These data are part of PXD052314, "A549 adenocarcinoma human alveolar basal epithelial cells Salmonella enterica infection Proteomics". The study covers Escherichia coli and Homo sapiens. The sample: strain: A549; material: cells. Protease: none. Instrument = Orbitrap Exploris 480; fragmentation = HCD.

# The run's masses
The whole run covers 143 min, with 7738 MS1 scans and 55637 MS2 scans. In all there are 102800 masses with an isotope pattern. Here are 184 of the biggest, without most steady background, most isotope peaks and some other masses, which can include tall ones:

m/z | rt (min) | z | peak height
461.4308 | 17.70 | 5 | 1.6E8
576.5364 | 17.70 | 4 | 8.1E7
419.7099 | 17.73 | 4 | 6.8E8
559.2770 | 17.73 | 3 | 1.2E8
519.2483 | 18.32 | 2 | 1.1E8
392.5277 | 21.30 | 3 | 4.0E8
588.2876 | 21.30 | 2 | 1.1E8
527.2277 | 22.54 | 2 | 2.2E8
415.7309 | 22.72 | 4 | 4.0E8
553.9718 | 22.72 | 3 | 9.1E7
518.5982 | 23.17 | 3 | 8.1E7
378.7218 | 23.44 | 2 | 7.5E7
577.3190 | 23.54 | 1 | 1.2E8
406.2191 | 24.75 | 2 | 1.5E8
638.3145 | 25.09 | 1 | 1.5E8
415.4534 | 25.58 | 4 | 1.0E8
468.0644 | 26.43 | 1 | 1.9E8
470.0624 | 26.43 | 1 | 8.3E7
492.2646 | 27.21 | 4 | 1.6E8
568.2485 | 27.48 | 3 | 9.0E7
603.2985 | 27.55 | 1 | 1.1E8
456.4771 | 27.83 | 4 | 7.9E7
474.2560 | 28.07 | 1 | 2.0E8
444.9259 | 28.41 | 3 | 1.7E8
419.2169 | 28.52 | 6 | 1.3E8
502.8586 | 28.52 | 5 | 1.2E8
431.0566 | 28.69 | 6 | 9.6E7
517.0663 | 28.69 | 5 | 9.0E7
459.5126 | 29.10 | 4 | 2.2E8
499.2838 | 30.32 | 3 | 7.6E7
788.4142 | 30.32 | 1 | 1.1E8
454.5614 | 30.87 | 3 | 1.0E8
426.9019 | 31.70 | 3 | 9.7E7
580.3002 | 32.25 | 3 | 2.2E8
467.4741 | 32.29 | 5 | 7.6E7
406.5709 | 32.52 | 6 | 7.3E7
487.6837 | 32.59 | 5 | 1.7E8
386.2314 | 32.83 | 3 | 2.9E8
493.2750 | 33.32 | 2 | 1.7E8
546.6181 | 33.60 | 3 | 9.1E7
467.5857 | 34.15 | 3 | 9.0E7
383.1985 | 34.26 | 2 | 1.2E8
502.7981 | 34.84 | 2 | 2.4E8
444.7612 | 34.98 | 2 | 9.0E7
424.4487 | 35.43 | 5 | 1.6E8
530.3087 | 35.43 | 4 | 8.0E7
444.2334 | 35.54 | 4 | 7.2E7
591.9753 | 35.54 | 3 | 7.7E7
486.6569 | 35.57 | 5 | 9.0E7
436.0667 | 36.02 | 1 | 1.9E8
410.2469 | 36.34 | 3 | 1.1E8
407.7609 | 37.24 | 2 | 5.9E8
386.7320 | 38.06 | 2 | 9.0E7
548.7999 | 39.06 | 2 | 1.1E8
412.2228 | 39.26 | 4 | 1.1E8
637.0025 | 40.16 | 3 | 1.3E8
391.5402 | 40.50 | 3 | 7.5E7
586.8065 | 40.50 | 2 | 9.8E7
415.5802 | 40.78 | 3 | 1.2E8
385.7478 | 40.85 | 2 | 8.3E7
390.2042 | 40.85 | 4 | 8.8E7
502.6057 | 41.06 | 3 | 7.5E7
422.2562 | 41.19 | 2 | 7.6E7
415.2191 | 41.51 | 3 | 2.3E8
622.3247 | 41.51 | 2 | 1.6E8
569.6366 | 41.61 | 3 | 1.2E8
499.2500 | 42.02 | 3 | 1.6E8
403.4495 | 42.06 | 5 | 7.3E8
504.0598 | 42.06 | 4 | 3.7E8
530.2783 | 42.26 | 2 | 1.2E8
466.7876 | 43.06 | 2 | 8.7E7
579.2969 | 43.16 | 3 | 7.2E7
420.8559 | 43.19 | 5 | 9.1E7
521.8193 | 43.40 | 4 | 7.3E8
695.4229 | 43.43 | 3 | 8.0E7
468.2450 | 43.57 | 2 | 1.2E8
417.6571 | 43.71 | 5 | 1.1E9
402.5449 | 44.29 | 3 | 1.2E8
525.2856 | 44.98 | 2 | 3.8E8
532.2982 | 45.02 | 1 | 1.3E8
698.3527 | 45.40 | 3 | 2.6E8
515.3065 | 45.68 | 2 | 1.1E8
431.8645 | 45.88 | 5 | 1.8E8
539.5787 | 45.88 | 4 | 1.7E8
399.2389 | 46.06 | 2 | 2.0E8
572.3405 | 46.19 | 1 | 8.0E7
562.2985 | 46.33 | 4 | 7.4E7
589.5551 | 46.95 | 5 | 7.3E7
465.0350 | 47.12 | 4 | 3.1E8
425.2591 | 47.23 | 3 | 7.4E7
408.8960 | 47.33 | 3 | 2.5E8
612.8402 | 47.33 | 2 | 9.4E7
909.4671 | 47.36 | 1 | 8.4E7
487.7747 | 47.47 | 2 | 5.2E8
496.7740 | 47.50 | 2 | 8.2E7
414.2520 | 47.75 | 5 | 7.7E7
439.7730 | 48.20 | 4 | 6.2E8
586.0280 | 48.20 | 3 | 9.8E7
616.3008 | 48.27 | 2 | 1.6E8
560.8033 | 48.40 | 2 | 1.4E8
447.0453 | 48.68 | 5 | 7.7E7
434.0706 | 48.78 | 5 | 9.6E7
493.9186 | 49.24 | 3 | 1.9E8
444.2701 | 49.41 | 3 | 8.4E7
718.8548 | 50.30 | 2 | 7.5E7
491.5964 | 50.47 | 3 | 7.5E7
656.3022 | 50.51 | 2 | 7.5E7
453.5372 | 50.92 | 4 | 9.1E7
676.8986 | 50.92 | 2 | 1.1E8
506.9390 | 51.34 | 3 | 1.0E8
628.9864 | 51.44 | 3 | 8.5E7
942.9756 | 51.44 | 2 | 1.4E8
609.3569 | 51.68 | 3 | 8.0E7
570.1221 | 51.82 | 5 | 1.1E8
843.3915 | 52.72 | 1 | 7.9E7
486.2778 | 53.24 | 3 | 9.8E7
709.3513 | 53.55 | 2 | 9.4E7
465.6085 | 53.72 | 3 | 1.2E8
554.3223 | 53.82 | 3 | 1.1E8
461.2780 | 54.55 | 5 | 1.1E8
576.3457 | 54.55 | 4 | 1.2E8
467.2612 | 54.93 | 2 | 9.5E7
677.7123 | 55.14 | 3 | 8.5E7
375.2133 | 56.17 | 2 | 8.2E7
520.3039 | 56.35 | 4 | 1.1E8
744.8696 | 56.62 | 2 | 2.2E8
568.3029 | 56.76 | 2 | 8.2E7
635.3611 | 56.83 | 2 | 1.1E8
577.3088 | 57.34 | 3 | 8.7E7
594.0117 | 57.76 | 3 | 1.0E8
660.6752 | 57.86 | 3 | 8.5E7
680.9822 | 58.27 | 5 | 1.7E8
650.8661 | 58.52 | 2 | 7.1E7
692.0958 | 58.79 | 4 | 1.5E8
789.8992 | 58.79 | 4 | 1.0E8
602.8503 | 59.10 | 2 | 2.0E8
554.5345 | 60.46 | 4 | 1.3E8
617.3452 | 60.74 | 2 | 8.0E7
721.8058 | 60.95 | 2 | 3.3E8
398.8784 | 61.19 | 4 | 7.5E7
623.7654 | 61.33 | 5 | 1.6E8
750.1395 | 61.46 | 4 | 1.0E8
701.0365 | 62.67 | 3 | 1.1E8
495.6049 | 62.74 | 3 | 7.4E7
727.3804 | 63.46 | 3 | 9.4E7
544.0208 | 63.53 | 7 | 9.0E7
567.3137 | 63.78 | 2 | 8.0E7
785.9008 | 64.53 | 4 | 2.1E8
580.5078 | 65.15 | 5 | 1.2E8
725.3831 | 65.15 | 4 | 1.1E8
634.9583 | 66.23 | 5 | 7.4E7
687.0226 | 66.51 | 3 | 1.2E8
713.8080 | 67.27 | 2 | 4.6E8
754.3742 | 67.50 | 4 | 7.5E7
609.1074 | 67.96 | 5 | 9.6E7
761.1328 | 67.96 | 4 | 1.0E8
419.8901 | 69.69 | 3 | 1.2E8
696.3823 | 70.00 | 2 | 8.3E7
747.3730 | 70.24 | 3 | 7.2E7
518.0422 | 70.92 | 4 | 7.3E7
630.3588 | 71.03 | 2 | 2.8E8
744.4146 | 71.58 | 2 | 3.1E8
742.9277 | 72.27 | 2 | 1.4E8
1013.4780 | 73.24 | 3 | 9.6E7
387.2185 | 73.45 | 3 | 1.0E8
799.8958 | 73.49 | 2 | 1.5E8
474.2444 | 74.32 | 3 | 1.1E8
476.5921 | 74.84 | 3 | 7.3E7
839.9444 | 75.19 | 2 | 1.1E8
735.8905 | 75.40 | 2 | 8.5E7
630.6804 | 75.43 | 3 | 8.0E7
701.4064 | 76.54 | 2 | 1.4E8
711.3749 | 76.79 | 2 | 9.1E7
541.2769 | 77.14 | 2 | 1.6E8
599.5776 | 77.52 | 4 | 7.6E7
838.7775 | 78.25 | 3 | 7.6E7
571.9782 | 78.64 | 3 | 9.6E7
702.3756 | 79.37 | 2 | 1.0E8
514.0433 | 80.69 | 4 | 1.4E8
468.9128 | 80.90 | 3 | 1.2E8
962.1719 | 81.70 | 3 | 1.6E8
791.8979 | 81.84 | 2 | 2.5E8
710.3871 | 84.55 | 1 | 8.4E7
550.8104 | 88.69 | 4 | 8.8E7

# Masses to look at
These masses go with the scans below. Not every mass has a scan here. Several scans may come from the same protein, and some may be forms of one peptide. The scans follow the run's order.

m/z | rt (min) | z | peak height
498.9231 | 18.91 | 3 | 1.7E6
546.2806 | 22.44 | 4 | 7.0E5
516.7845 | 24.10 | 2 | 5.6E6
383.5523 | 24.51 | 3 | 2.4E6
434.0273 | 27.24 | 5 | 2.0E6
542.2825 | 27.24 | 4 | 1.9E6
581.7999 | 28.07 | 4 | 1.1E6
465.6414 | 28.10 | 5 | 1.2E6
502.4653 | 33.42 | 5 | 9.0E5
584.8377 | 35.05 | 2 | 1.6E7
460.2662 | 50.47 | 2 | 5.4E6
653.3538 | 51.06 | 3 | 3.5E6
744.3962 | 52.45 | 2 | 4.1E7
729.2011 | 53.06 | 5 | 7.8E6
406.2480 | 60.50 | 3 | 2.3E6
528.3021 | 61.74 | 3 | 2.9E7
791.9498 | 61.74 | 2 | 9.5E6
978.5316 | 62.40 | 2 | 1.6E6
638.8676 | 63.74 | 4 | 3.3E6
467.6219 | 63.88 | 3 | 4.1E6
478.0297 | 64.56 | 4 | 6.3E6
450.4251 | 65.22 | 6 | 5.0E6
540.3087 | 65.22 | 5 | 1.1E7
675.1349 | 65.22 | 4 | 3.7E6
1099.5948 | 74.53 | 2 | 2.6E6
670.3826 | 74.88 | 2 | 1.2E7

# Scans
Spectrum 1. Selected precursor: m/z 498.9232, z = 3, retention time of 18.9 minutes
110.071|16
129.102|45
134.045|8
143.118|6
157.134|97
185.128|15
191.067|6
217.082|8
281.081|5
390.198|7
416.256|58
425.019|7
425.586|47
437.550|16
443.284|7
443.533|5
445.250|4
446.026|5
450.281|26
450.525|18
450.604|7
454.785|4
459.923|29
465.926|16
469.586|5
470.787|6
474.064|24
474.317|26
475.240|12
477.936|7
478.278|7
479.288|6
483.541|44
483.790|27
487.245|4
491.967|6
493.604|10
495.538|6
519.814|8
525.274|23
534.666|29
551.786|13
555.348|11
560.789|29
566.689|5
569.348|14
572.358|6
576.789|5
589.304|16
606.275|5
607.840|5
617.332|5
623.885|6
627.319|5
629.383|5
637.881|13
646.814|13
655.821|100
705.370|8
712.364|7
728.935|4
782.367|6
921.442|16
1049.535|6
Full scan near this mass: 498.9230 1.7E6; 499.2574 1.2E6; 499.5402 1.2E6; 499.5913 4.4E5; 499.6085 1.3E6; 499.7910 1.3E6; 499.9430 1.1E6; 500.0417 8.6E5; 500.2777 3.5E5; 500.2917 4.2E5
Peak assignments:
134.045  y1
157.134  a2
185.128  b2
191.067  y2
390.198  y4
437.550  y12(3+)
445.250  b8(2+)
576.789  y10(2+)
606.275  y6
617.332  b11(2+)
627.319  y11(2+)
646.814  y12-18(2+)
655.821  y12(2+)
712.364  y13(2+)
What it could be:
1) AIGTKRFDSEKAGD	0.99

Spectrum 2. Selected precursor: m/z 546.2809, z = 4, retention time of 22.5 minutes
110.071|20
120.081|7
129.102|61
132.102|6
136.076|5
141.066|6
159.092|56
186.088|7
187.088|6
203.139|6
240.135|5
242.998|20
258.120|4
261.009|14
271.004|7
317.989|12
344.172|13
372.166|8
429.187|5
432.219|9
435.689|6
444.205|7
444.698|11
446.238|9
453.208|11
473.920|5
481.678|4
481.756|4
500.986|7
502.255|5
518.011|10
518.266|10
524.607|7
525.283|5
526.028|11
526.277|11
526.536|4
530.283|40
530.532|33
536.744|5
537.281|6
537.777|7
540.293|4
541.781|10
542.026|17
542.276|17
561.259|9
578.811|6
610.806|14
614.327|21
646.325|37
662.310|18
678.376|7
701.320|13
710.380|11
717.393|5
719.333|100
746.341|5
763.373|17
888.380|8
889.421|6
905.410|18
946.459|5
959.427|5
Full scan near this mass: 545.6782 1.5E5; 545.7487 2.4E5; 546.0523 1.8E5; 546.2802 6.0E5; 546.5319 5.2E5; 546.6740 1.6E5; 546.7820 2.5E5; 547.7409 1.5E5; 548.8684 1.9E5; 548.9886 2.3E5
Peak assignments:
120.081  imm F
132.102  y1
446.238  b7(2+)
473.920  y12(3+)
481.756  b8(2+)
530.283  prec-64(4+)
530.532  prec-64(4+)+i
541.781  prec-18(4+)
542.026  prec-17(4+)
542.276  prec-17(4+)+i
578.811  y10-64(2+)
610.806  y10(2+)
614.327  y11-64(2+)
646.325  y11(2+)
746.341  b6-17
763.373  b6
What it could be:
1) KRFDSEKAGDREVQRTM[Oxidation]L	0.60
Another precursor seems to contribute: GGAWGTEQRE (2+), giving b3 186.088, b4 372.166, b5 429.187, y3 432.219, y4 561.259, y5 662.310, y6 719.333, y7 905.410

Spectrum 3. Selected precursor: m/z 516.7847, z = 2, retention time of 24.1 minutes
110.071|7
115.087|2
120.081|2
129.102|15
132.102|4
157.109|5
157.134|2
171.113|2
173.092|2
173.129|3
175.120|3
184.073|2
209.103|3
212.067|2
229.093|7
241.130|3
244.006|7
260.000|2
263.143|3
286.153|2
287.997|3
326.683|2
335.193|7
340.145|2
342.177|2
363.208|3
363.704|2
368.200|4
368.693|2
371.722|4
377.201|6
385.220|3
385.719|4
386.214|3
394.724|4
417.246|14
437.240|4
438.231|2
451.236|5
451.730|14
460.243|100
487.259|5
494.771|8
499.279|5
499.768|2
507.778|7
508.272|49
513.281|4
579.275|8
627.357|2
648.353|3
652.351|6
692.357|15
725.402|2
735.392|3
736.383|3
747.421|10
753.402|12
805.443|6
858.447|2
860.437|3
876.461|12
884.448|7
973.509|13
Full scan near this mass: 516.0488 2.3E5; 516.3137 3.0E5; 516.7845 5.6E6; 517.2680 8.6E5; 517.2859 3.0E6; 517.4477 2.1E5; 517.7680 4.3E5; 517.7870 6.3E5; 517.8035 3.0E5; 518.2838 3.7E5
Peak assignments:
132.102  y1
263.143  y2
286.153  b2
326.683  b5-17(2+)
335.193  b5(2+)
368.200  b3-17
377.201  b6-17(2+)
385.220  b3
385.719  b6(2+)
386.214  internal-QRT
451.236  b7(2+)
507.778  prec-18(2+)
508.272  prec-17(2+)
513.281  b4
648.353  y5
652.351  b5-17
747.421  y6
753.402  b6-17
858.447  y7-18
876.461  y7
884.448  b7-17
What it could be:
1) REVQRTML	0.98

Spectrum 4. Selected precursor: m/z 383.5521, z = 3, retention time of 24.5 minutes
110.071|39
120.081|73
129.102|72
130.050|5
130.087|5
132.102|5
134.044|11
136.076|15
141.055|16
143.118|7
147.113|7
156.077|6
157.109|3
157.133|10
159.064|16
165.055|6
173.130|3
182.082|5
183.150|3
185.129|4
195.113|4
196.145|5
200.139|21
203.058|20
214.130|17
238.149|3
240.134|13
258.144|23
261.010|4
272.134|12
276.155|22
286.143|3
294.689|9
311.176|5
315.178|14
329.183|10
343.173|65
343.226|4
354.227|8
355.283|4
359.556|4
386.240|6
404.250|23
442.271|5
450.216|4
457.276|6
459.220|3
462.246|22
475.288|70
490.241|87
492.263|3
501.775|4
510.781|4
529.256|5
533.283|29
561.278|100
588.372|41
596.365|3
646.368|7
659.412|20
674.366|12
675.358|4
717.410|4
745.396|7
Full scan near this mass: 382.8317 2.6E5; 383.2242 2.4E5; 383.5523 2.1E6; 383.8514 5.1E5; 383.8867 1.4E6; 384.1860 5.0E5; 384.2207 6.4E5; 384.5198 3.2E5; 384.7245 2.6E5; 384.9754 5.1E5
Peak assignments:
120.081  imm F
129.102  y1-18
130.087  y1-17
147.113  y1
157.133  internal-AL-28
185.129  internal-AL
200.139  internal-AK
238.149  y4(2+)
258.144  y2-18
272.134  b2
276.155  y2
294.689  y5(2+)
315.178  a3
329.183  internal-AKE
343.173  b3
386.240  y3-18
404.250  y3
457.276  y4-18
462.246  a4
475.288  y4
490.241  b4
501.775  b9(2+)
533.283  a5
561.278  b5
588.372  y5
646.368  a6
659.412  y6
674.366  b6
717.410  a7
745.396  b7
What it could be:
1) RDAFALAKEK	0.99

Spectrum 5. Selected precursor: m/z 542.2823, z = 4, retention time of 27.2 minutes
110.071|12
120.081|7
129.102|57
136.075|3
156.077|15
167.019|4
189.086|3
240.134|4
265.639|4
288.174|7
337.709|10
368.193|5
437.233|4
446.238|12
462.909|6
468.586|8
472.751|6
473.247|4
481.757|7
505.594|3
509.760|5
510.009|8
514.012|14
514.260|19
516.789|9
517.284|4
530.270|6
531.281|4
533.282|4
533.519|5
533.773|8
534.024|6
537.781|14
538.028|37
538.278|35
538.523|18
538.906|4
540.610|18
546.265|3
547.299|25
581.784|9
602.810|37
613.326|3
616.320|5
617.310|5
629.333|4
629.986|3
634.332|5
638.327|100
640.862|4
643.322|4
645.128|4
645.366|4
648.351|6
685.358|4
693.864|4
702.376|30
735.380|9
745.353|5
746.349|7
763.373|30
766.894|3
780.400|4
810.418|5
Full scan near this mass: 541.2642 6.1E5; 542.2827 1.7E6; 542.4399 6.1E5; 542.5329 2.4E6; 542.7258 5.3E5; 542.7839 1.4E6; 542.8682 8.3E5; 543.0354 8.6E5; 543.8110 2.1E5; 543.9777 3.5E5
Peak assignments:
120.081  imm F
265.639  b4-17(2+)
437.233  b7-18(2+)
446.238  b7(2+)
468.586  y12(3+)
472.751  b8-18(2+)
473.247  b8-17(2+)
481.757  b8(2+)
516.789  y8(2+)
530.270  b4-17
537.781  prec-18(4+)
538.028  prec-17(4+)
538.278  prec-17(4+)+i
540.610  y14(3+)
547.299  b4
602.810  y10(2+)
616.320  b5-18
617.310  b5-17
634.332  b5
638.327  y11(2+)
648.351  y5
693.864  y12-17(2+)
702.376  y12(2+)
735.380  a6
746.349  b6-17
763.373  b6
766.894  y13(2+)
810.418  y14(2+)
What it could be:
1) KRFDSEKAGDREVQRTML	0.90

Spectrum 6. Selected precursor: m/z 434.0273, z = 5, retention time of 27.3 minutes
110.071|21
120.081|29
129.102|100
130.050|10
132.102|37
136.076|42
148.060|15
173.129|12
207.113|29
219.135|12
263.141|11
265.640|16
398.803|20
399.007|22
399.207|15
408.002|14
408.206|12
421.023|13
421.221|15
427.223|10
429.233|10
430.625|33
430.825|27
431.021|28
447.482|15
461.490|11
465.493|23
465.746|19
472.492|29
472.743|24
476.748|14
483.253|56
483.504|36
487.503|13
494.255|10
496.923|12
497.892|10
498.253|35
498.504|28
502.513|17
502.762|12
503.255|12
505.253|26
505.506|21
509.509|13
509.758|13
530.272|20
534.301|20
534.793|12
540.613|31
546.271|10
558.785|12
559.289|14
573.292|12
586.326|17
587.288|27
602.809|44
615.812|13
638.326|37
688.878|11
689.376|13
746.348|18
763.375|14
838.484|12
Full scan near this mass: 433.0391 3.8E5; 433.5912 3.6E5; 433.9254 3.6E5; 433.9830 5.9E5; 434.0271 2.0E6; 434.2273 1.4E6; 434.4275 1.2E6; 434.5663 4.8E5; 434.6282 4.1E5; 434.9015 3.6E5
The same neutral mass as scan 5, at another charge and at about the same time. The peaks in common include that scan's b6, y10(2+), y11(2+) and y14(3+).
Peak assignments:
120.081  imm F
132.102  y1
263.141  y2
265.640  b4-17(2+)
430.625  prec-17(5+)
430.825  prec-17(5+)+i
530.272  b4-17
540.613  y14(3+)
602.809  y10(2+)
638.326  y11(2+)
746.348  b6-17
763.375  b6
What it could be:
1) KRFDSEKAGDREVQRTML	0.90

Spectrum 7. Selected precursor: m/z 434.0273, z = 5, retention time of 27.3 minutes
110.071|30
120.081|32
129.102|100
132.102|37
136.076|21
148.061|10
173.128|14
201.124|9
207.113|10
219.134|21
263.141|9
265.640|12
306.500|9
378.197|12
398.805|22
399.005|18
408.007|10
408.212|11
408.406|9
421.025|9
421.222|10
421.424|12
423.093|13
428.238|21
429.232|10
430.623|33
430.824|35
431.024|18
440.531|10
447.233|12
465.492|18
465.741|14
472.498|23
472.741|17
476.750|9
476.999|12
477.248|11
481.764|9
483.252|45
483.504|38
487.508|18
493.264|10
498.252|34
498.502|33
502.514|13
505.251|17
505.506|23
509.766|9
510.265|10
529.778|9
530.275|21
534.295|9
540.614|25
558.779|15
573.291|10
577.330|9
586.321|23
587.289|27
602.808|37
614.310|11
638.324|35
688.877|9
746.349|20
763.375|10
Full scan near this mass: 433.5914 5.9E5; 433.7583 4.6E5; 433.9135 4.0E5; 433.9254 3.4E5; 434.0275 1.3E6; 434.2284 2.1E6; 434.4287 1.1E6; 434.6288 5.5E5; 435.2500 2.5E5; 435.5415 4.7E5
Same precursor as scan 6 and at about the same time. Recurring here: scan 6's b6, y1, y2, y10(2+), y11(2+) and y14(3+).
Peak assignments:
120.081  imm F
132.102  y1
263.141  y2
265.640  b4-17(2+)
408.406  y17(5+)
430.623  prec-17(5+)
430.824  prec-17(5+)+i
431.024  prec-17(5+)+2i
481.764  b8(2+)
510.265  b9(2+)
530.275  b4-17
540.614  y14(3+)
558.779  b10-18(2+)
602.808  y10(2+)
638.324  y11(2+)
746.349  b6-17
763.375  b6
What it could be:
1) KRFDSEKAGDREVQRTML	0.90

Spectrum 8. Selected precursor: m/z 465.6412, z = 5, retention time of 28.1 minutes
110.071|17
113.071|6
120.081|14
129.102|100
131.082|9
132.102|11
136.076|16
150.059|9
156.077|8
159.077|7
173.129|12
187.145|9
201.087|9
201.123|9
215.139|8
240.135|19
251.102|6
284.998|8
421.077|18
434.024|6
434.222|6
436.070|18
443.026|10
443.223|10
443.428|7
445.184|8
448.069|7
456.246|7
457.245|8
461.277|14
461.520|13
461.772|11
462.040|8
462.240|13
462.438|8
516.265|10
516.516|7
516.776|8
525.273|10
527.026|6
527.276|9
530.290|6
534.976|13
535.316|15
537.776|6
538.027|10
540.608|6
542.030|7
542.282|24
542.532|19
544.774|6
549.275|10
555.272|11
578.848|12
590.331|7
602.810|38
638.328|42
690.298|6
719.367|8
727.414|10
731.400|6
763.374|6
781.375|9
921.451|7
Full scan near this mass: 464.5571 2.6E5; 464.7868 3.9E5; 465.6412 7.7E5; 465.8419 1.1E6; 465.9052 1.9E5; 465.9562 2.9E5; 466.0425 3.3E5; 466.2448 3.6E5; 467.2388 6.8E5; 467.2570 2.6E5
Against scan 6, the neutral mass is about 158.07 Da heavier. Recurring here: scan 6's y1, y10(2+), y11(2+) and y14(3+). Moved by the same mass: that scan's b6 to 921.451 (b8 here).
Peak assignments:
120.081  imm F
131.082  a2
132.102  y1
159.077  b2
462.040  prec-18(5+)
462.240  prec-17(5+)
462.438  prec-17(5+)+i
516.265  b9-18(2+)
516.776  y8(2+)
525.273  b9(2+)
540.608  y14(3+)
602.810  y10(2+)
638.328  y11(2+)
921.451  b8
What it could be:
1) GTKRFDSEKAGDREVQRTML	0.90

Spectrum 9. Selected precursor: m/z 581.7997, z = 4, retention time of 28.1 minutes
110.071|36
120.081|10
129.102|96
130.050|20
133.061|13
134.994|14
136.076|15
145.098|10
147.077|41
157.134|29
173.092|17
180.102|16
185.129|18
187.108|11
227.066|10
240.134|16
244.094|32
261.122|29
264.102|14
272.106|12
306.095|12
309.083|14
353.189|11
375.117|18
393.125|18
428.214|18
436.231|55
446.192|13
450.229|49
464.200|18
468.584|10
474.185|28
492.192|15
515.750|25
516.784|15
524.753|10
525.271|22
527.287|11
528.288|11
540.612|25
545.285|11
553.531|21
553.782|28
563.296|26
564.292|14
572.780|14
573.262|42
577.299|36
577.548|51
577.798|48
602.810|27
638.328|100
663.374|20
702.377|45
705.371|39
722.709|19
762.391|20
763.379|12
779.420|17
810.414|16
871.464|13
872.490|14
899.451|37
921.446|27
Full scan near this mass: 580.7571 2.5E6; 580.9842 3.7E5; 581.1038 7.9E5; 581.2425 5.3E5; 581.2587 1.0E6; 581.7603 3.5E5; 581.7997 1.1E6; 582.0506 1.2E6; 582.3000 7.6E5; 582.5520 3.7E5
Same neutral mass as scan 8, at another charge and at about the same time. Recurring here: scan 8's b8, b9(2+), y8(2+), y10(2+), y11(2+) and y14(3+).
Peak assignments:
120.081  imm F
244.094  internal-AGD
353.189  b6(2+)
468.584  y12(3+)
516.784  y8(2+)
525.271  b9(2+)
540.612  y14(3+)
577.299  prec-18(4+)
577.548  prec-17(4+)
577.798  prec-17(4+)+i
602.810  y10(2+)
638.328  y11(2+)
702.377  y12(2+)
705.371  b6
722.709  y18(3+)
810.414  y14(2+)
921.446  b8
What it could be:
1) GTKRFDSEKAGDREVQRTML	0.90

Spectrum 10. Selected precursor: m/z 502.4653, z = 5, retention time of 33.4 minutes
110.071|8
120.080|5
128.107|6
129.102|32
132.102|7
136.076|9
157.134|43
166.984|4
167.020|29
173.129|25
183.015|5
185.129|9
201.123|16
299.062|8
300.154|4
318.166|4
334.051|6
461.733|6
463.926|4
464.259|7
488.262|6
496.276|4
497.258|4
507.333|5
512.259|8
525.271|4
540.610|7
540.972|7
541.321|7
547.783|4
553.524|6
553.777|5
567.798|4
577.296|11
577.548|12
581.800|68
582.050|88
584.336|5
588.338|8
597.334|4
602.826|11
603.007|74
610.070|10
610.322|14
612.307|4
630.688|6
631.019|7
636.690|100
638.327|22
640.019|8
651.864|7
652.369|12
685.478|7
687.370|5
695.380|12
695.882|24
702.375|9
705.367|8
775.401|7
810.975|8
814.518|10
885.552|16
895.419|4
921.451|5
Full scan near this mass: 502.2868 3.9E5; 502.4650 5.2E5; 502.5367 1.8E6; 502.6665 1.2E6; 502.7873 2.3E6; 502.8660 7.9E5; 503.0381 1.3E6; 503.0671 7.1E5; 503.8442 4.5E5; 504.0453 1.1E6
Compared with scan 9, the neutral mass is about 184.12 Da heavier. Recurring here: scan 9's y11(2+), y12(2+) and y14(3+).
Peak assignments:
120.080  imm F
132.102  y1
157.134  a2
185.129  b2
488.262  y21(5+)
540.610  y14(3+)
638.327  y11(2+)
702.375  y12(2+)
775.401  y20(3+)
What it could be:
1) AIGTKRFDSEKAGDREVQRTML	0.60

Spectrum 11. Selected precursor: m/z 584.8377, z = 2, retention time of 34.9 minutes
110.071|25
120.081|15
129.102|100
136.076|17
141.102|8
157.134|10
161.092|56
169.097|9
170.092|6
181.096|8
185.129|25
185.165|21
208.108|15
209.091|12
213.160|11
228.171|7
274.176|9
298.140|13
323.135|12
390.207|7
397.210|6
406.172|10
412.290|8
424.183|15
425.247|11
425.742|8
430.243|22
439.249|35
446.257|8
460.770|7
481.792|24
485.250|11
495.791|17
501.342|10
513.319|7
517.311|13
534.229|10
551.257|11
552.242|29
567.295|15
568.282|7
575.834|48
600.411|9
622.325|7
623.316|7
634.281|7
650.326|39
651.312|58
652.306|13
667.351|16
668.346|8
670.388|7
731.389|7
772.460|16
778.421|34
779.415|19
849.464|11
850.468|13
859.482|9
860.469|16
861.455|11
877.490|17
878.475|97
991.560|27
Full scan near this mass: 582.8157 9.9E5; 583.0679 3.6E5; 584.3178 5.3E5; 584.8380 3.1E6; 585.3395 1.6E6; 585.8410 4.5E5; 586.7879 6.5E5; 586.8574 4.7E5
Peak assignments:
157.134  internal-IA-28
161.092  y2
185.129  internal-IA
185.165  internal-VI-28
208.108  b2-18
209.091  b2-17
213.160  internal-VI
228.171  internal-VK
274.176  y3
323.135  b3-17
390.207  b7-17(2+)
424.183  b4-17
439.249  b8-18(2+)
495.791  b9-18(2+)
501.342  y5
551.257  b5-18
552.242  b5-17
575.834  prec-18(2+)
600.411  y6
650.326  b6-18
651.312  b6-17
668.346  b6
778.421  b7-18
779.415  b7-17
877.490  b8-18
878.475  b8-17
991.560  b9-17
What it could be:
1) QPNTQVKVIAA	0.90

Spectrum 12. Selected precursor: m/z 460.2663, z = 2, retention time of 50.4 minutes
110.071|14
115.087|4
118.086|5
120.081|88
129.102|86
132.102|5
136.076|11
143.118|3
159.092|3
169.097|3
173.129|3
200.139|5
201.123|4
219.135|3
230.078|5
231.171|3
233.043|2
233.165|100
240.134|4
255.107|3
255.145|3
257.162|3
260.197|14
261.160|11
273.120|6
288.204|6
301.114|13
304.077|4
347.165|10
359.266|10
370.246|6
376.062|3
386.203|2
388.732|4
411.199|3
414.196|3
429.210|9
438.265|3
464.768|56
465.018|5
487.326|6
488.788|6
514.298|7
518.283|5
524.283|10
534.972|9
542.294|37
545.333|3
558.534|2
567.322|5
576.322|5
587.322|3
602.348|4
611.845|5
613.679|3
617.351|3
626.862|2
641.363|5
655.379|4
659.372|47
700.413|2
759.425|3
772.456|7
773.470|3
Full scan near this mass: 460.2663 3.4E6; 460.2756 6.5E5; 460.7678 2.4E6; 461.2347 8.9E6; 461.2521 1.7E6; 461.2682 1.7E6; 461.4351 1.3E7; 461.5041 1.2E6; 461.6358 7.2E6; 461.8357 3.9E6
Peak assignments:
118.086  y1
120.081  imm F
230.078  internal-GDG
231.171  y2
233.165  a2
257.162  internal-GAK
261.160  b2
301.114  internal-GDGA
359.266  y3
370.246  internal-GAKL
487.326  y5
602.348  y6
641.363  y7-18
659.372  y7
772.456  y8
What it could be:
1) FIGDGAKLV	0.99

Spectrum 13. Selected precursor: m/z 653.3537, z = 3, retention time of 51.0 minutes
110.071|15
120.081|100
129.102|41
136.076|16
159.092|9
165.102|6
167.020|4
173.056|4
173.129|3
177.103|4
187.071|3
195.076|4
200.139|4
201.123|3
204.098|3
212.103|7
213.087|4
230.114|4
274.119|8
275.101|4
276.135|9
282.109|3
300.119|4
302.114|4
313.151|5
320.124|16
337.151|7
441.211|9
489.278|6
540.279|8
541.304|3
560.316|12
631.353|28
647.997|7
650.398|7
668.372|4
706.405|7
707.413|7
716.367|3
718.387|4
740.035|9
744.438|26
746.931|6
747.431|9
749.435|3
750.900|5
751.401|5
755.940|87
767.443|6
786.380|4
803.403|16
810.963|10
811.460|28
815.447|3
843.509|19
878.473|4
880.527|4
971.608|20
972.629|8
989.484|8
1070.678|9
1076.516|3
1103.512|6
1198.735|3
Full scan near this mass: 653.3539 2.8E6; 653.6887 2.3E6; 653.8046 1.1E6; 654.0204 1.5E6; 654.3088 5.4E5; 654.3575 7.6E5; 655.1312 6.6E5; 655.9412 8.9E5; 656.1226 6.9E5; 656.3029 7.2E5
Peak assignments:
120.081  imm F
173.056  b2
212.103  internal-PN
230.114  internal-TQ
276.135  internal-FQ
302.114  b3-18
313.151  internal-PNT
320.124  b3
441.211  internal-QPNT
489.278  y4
540.279  internal-PNTQV
560.316  y5
631.353  y6
650.398  y12(2+)
668.372  internal-PNTQVK
707.413  y13(2+)
744.438  y7
746.931  y14-18(2+)
747.431  y14-17(2+)
755.940  y14(2+)
810.963  y15-18(2+)
811.460  y15-17(2+)
843.509  y8
971.608  y9
1070.678  y10
1198.735  y11
What it could be:
1) DGFQPNTQVKVIAATNRV	0.99

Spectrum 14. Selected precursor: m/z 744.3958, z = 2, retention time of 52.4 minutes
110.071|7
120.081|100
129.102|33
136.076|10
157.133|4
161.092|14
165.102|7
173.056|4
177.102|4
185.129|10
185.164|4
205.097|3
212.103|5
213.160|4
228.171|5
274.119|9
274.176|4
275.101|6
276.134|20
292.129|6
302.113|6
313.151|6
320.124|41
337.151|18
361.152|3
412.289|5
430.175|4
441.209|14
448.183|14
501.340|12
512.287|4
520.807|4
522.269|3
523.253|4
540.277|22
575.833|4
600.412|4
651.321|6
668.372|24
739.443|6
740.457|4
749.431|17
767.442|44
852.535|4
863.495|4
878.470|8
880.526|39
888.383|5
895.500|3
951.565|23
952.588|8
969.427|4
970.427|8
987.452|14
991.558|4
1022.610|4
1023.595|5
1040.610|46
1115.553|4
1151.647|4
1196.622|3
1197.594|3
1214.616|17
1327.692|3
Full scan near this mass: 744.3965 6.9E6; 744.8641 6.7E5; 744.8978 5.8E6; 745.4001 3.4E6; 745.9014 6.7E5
Relative to scan 11, this peptide measures about 319.12 Da heavier. Shared peaks include scan 11's y2, y3, y5 and y6. Moved by the same mass: that scan's b6 to 987.452 (b9 here).
Peak assignments:
120.081  imm F
157.133  internal-IA-28
161.092  y2
173.056  b2
177.102  internal-GF-28
185.129  internal-IA
185.164  internal-VI-28
205.097  internal-GF
212.103  internal-PN
213.160  internal-VI
228.171  internal-VK
274.176  y3
276.134  internal-FQ
292.129  a3
302.113  b3-18
313.151  internal-PNT
320.124  b3
412.289  internal-KVIA
430.175  b4-18
441.209  internal-QPNT
448.183  b4
501.340  y5
520.807  y10(2+)
540.277  internal-PNTQV
575.833  y11-18(2+)
600.412  y6
668.372  internal-PNTQVK
888.383  b8
970.427  b9-17
987.452  b9
1022.610  y10-18
1040.610  y10
1115.553  b10
1151.647  y11-17
1197.594  b11-17
1214.616  b11
1327.692  b12
What it could be:
1) DGFQPNTQVKVIAA	0.99

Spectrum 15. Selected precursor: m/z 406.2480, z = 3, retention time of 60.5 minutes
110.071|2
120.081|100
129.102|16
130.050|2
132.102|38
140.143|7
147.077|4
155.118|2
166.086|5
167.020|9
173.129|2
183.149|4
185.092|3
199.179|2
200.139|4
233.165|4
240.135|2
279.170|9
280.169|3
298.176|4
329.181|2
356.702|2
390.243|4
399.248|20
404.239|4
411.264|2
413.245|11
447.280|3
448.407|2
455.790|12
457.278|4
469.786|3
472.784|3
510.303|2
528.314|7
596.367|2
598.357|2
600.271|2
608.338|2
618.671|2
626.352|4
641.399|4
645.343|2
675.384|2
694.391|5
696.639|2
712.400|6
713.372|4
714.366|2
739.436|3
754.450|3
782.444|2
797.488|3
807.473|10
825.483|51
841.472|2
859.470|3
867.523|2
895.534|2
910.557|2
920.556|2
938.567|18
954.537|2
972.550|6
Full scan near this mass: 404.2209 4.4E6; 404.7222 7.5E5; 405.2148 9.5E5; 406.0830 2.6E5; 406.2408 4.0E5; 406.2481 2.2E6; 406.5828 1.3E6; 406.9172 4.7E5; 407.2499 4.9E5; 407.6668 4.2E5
Peak assignments:
120.081  imm F
132.102  y1
185.092  internal-PS
200.139  b2
279.170  y2
298.176  internal-PSI
329.181  b3
356.702  b7(2+)
404.239  b8-18(2+)
413.245  b8(2+)
457.278  b4
469.786  b9(2+)
510.303  b5-18
528.314  b5
608.338  b6-17
694.391  b7-18
712.400  b7
797.488  a8
807.473  b8-18
825.483  b8
920.556  b9-18
938.567  b9
What it could be:
1) AKEKAPSIIFI	0.98

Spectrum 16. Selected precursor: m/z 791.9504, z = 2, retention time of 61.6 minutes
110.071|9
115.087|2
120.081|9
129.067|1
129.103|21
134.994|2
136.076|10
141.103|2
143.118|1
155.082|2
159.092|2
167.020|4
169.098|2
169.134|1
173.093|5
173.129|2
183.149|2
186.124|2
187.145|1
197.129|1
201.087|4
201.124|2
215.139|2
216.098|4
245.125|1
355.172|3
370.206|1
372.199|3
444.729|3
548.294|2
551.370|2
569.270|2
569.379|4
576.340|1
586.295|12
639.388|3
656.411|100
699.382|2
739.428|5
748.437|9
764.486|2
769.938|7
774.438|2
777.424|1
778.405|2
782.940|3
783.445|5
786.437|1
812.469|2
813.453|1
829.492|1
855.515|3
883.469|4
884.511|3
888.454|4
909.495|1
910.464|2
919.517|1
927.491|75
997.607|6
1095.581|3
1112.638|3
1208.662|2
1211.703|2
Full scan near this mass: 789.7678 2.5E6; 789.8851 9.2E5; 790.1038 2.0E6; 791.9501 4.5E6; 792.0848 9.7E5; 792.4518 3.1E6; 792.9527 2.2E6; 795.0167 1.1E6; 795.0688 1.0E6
Peak assignments:
141.103  internal-PA-28
169.098  internal-PA
216.098  b2
245.125  y2-17
355.172  b3-17
372.199  b3
548.294  b10(2+)
551.370  internal-PALLR
569.270  b5-17
586.295  b5
639.388  y6-17
656.411  y6
699.382  b6
739.428  b13(2+)
782.940  prec-18(2+)
783.445  prec-17(2+)
812.469  b7
910.464  b8-17
927.491  b8
997.607  y9
1095.581  b10
1112.638  y10
1208.662  b11
1211.703  y11
What it could be:
1) TNRVDILDPALLRS	0.99

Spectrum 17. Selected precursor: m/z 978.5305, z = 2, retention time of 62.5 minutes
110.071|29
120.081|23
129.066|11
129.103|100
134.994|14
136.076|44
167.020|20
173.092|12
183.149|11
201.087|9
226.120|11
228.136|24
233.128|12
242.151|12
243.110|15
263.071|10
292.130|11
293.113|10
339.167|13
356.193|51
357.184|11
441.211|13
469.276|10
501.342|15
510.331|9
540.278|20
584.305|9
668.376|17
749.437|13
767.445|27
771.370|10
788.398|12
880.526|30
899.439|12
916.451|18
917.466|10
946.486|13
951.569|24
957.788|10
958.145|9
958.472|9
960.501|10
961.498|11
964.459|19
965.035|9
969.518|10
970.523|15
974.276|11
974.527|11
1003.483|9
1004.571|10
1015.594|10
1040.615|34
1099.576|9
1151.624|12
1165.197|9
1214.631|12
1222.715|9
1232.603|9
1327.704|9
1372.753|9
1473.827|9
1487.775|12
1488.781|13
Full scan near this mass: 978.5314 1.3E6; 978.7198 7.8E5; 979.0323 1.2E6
Compared with scan 14, this peptide measures about 468.27 Da heavier. Recurring here: scan 14's y5 and y10. Shifted by that mass: that scan's b3 to 788.398 (b7 here), b4 to 916.451 (b8 here).
Peak assignments:
120.081  imm F
228.136  b2
339.167  b3-17
356.193  b3
441.211  internal-QPNT
469.276  b4
501.342  y5
540.278  internal-PNTQV
584.305  b5
668.376  internal-PNTQVK
771.370  b7-17
788.398  b7
899.439  b8-17
916.451  b8
969.518  prec-18(2+)
1040.615  y10
1151.624  y11-17
1372.753  y13
1487.775  y14
1488.781  y14+i
What it could be:
1) LNQLDGFQPNTQVKVIAA	0.90

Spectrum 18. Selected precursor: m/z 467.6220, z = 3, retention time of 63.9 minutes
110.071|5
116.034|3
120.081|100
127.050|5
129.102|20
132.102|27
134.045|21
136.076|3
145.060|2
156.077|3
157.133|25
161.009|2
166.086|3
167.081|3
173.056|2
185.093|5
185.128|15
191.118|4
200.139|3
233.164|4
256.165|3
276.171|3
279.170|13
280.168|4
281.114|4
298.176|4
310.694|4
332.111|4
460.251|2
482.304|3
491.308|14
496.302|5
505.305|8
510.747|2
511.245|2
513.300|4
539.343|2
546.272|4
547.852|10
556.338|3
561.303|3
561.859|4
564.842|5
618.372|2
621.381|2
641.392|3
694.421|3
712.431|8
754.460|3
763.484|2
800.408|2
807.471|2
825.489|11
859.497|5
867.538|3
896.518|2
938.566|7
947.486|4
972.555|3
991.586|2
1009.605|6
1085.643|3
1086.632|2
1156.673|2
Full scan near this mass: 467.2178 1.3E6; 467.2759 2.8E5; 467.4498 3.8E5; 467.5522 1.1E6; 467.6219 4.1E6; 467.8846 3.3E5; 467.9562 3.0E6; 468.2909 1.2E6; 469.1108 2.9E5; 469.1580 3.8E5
Compared with scan 15, this peptide measures about 184.12 Da heavier. The peaks in common include that scan's y1 and y2. Moved by the same mass: scan 15's b3 to 513.300 (b5 here), b4 to 641.392 (b6 here), b5 to 712.431 (b7 here), b7 to 896.518 (b9 here), b8 to 1009.605 (b10 here).
Peak assignments:
120.081  imm F
132.102  y1
157.133  a2
167.081  internal-PS-18
185.093  internal-PS
185.128  b2
200.139  internal-AK
256.165  b3
279.170  y2
298.176  internal-PSI
496.302  b10-18(2+)
505.305  b10(2+)
513.300  b5
564.842  y10-17(2+)
641.392  b6
694.421  b7-18
712.431  b7
896.518  b9
991.586  b10-18
1009.605  b10
What it could be:
1) ALAKEKAPSIIFI	0.99

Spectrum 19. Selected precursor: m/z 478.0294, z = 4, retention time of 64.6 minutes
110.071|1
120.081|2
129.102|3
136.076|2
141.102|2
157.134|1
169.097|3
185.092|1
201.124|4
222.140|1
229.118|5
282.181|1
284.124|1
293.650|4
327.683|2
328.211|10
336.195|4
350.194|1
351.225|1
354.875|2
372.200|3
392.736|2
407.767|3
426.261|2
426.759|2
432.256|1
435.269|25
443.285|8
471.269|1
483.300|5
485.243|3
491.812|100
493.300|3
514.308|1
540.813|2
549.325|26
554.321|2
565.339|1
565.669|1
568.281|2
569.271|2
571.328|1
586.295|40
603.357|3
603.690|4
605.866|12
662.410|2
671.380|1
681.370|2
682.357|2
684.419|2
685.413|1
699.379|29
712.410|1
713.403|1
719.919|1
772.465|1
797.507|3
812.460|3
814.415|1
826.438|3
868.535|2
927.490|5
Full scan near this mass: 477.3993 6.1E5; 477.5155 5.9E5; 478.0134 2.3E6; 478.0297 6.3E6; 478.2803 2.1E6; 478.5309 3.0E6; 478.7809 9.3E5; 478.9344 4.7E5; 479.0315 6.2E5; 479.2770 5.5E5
Against scan 16, the neutral mass is about 326.20 Da heavier. The peaks in common include scan 16's b3, b5, b6, b7 and b8.
Peak assignments:
141.102  internal-PA-28
169.097  internal-PA
201.124  internal-DI-28
229.118  internal-DI
282.181  internal-PAL
284.124  internal-DPA
293.650  b5(2+)
328.211  y9(3+)
350.194  b6(2+)
351.225  y6(2+)
372.200  b3
407.767  y7(2+)
432.256  y4
443.285  y8(2+)
471.269  b4
483.300  y9-17(2+)
491.812  y9(2+)
540.813  y10-17(2+)
549.325  y10(2+)
565.339  y15(3+)
565.669  y15(3+)+i
568.281  b5-18
569.271  b5-17
571.328  y5-17
586.295  b5
603.357  y16(3+)
603.690  y16(3+)+i
605.866  y11(2+)
662.410  y12(2+)
671.380  a6
681.370  b6-18
682.357  b6-17
684.419  y6-17
699.379  b6
719.919  y13(2+)
797.507  y7-17
812.460  b7
868.535  y8-17
927.490  b8
What it could be:
1) TNRVDILDPALLRSGRL	0.99

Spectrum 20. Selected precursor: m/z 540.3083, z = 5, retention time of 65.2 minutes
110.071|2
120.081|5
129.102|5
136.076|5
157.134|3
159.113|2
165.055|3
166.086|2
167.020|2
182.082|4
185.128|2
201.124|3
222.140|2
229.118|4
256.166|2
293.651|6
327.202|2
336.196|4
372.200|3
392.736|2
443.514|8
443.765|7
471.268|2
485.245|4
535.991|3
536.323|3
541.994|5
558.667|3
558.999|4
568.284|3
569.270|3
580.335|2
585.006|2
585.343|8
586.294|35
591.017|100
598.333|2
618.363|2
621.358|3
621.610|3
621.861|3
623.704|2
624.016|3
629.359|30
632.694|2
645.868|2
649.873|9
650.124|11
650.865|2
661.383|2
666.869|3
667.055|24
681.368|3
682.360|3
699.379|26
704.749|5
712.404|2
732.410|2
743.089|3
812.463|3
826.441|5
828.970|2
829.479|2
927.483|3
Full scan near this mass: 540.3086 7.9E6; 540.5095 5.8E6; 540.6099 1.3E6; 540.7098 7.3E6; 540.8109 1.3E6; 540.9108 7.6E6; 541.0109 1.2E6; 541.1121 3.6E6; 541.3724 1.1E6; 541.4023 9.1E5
Against scan 19, the neutral mass is about 788.42 Da heavier. Shared peaks include scan 19's b3, b4, b5, b5(2+), b6, b7 and b8. Moved by the same mass, divided by the ion's charge: that scan's y9(3+) to 591.017 (y15(3+) here).
Peak assignments:
120.081  imm F
157.134  internal-AL-28
166.086  y1
185.128  internal-AL
201.124  internal-DI-28
229.118  internal-DI
293.651  b5(2+)
372.200  b3
471.268  b4
485.245  internal-NRVD
558.667  y14(3+)
558.999  y14(3+)+i
568.284  b5-18
569.270  b5-17
586.294  b5
591.017  y15(3+)
629.359  y16(3+)
661.383  b12(2+)
667.055  y17(3+)
681.368  b6-18
699.379  b6
704.749  y18(3+)
743.089  y19(3+)
812.463  b7
927.483  b8
What it could be:
1) TNRVDILDPALLRSGRLDRKIEF	0.90

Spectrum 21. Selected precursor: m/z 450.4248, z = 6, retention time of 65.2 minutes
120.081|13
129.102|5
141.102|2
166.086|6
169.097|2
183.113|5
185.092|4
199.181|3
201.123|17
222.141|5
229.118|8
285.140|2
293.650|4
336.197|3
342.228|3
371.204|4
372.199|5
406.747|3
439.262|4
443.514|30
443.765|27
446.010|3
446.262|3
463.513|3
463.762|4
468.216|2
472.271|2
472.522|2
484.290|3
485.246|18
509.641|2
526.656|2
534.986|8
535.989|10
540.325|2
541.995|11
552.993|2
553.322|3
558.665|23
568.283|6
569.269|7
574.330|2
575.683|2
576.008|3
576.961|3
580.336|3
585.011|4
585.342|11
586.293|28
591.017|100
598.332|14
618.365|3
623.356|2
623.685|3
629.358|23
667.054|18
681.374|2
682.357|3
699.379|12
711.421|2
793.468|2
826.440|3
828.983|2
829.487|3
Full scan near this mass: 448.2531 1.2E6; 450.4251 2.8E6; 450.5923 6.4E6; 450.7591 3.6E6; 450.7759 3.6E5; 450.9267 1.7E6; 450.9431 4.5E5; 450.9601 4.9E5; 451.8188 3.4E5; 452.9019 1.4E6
Same neutral mass as scan 20, at another charge and at about the same time. Shared peaks include scan 20's b5, b5(2+), b6, y1, y14(3+), y15(3+), y16(3+) and y17(3+).
Peak assignments:
120.081  imm F
141.102  internal-PA-28
166.086  y1
169.097  internal-PA
201.123  internal-DI-28
229.118  internal-DI
285.140  b5-17(2+)
293.650  b5(2+)
371.204  internal-RVD
372.199  b3
484.290  internal-RVDI
485.246  internal-NRVD
534.986  y13(3+)
558.665  y14(3+)
568.283  b5-18
569.269  b5-17
586.293  b5
591.017  y15(3+)
629.358  y16(3+)
667.054  y17(3+)
681.374  b6-18
682.357  b6-17
699.379  b6
793.468  y13-17(2+)
828.983  y14-17(2+)
829.487  y14-17(2+)+i
What it could be:
1) TNRVDILDPALLRSGRLDRKIEF	0.90

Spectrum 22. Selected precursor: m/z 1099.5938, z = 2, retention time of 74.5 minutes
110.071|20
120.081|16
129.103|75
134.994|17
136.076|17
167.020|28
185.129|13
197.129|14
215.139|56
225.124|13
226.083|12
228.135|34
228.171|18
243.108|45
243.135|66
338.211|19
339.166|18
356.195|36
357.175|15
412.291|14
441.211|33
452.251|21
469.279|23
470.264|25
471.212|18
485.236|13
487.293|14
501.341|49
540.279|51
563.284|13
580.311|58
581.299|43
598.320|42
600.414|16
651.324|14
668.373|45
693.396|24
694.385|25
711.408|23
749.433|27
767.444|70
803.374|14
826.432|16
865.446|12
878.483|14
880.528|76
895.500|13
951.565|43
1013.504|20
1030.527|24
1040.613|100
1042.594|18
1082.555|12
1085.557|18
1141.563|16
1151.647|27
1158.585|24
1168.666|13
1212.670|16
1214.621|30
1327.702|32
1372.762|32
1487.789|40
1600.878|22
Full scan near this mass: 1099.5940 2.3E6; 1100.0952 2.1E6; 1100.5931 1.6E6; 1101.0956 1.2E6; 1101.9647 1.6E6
Against scan 17, the neutral mass is about 242.13 Da heavier. The peaks in common include scan 17's y5, y10, y13 and y14. Shifted by that mass: scan 17's b2 to 470.264 (b4 here), b3 to 598.320 (b5 here), b4 to 711.408 (b6 here), b5 to 826.432 (b7 here), b7 to 1030.527 (b9 here).
Peak assignments:
120.081  imm F
185.129  internal-IA
215.139  a2
225.124  b2-18
228.135  internal-LN
228.171  internal-VK
243.108  internal-NQ
243.135  b2
338.211  b3-18
356.195  internal-LNQ
412.291  internal-KVIA
441.211  internal-QPNT
452.251  b4-18
469.279  internal-LLNQ
470.264  b4
501.341  y5
540.279  internal-PNTQV
580.311  b5-18
581.299  b5-17
598.320  b5
600.414  y6
668.373  internal-PNTQVK
693.396  b6-18
694.385  b6-17
711.408  b6
826.432  b7
865.446  b8-18
1013.504  b9-17
1030.527  b9
1040.613  y10
1141.563  b10-17
1151.647  y11-17
1158.585  b10
1168.666  y11
1372.762  y13
1487.789  y14
1600.878  y15
What it could be:
1) ELLNQLDGFQPNTQVKVIAA	0.90

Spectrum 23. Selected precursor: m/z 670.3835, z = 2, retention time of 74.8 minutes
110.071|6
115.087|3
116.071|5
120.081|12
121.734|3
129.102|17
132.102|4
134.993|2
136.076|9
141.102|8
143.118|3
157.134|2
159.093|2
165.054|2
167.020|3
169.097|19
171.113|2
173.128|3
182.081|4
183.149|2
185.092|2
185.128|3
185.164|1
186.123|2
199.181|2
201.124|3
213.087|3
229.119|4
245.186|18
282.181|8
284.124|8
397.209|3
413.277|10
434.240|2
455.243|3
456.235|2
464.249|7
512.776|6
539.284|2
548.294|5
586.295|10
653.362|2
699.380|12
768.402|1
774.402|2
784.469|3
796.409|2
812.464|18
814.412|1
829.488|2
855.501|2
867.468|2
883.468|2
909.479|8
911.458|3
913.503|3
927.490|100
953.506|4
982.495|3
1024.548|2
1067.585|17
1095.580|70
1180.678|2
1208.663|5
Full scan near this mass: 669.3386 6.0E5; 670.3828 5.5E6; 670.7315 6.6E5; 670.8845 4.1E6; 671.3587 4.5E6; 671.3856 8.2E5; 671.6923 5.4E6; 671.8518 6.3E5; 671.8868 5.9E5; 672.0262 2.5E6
Compared with scan 16, this peptide measures about 243.13 Da lighter. The peaks in common include that scan's b5, b6, b7, b8, b10, b10(2+) and b11. Shifted by that mass: that scan's y6 to 413.277 (y4 here).
Peak assignments:
132.102  y1
141.102  internal-PA-28
157.134  internal-AL-28
169.097  internal-PA
185.092  internal-DP-28
185.128  internal-AL
201.124  internal-DI-28
213.087  internal-DP
229.119  internal-DI
245.186  y2
282.181  internal-PAL
284.124  internal-DPA
397.209  internal-LDPA
413.277  y4
455.243  b8-18(2+)
464.249  b8(2+)
512.776  b9(2+)
539.284  b10-18(2+)
548.294  b10(2+)
586.295  b5
699.380  b6
784.469  a7
812.464  b7
909.479  b8-18
927.490  b8
1024.548  b9
1067.585  a10
1095.580  b10
1208.663  b11
What it could be:
1) TNRVDILDPALL	0.98

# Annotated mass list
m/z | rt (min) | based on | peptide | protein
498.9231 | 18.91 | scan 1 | AIGTKRFDSEKAGD | PSMC3
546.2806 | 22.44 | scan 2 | KRFDSEKAGDREVQRTM[Oxidation]L (uncertain) | PSMC3, if the peptide is right
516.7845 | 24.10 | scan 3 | REVQRTML | PSMC3
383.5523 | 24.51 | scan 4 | RDAFALAKEK | PSMC3
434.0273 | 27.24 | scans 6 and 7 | KRFDSEKAGDREVQRTML | PSMC3
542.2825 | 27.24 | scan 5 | KRFDSEKAGDREVQRTML | PSMC3
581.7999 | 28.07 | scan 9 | GTKRFDSEKAGDREVQRTML | PSMC3
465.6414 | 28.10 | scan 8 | GTKRFDSEKAGDREVQRTML | PSMC3
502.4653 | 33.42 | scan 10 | AIGTKRFDSEKAGDREVQRTML (uncertain) | PSMC3, if the peptide is right
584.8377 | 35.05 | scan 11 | QPNTQVKVIAA | PSMC3
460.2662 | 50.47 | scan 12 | FIGDGAKLV | PSMC3
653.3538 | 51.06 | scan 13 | DGFQPNTQVKVIAATNRV | PSMC3
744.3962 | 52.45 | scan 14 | DGFQPNTQVKVIAA | PSMC3
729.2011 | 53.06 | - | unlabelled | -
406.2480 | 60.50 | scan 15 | AKEKAPSIIFI | PSMC3
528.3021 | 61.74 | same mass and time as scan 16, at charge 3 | TNRVDILDPALLRS | PSMC3
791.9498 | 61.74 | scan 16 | TNRVDILDPALLRS | PSMC3
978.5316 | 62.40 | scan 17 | LNQLDGFQPNTQVKVIAA | PSMC3
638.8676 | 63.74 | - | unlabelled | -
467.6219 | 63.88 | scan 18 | ALAKEKAPSIIFI | PSMC3
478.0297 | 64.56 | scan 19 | TNRVDILDPALLRSGRL | PSMC3
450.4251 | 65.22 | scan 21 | TNRVDILDPALLRSGRLDRKIEF | PSMC3
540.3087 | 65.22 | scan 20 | TNRVDILDPALLRSGRLDRKIEF | PSMC3
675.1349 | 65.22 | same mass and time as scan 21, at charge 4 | TNRVDILDPALLRSGRLDRKIEF | PSMC3
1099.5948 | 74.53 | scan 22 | ELLNQLDGFQPNTQVKVIAA | PSMC3
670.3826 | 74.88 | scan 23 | TNRVDILDPALL | PSMC3

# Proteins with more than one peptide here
- Scans 1, 3, 4, 5, 6, 7, 8, 9, 11, 12, 13, 14, 15, 16, 17, 18, 19, 20, 21, 22 and 23: 17 peptides of 26S proteasome regulatory subunit 6A (PSMC3, P17980). These scans cover residues 260-285 and 290-354 of its 439 residues. Scans 2 and 10 may belong here too.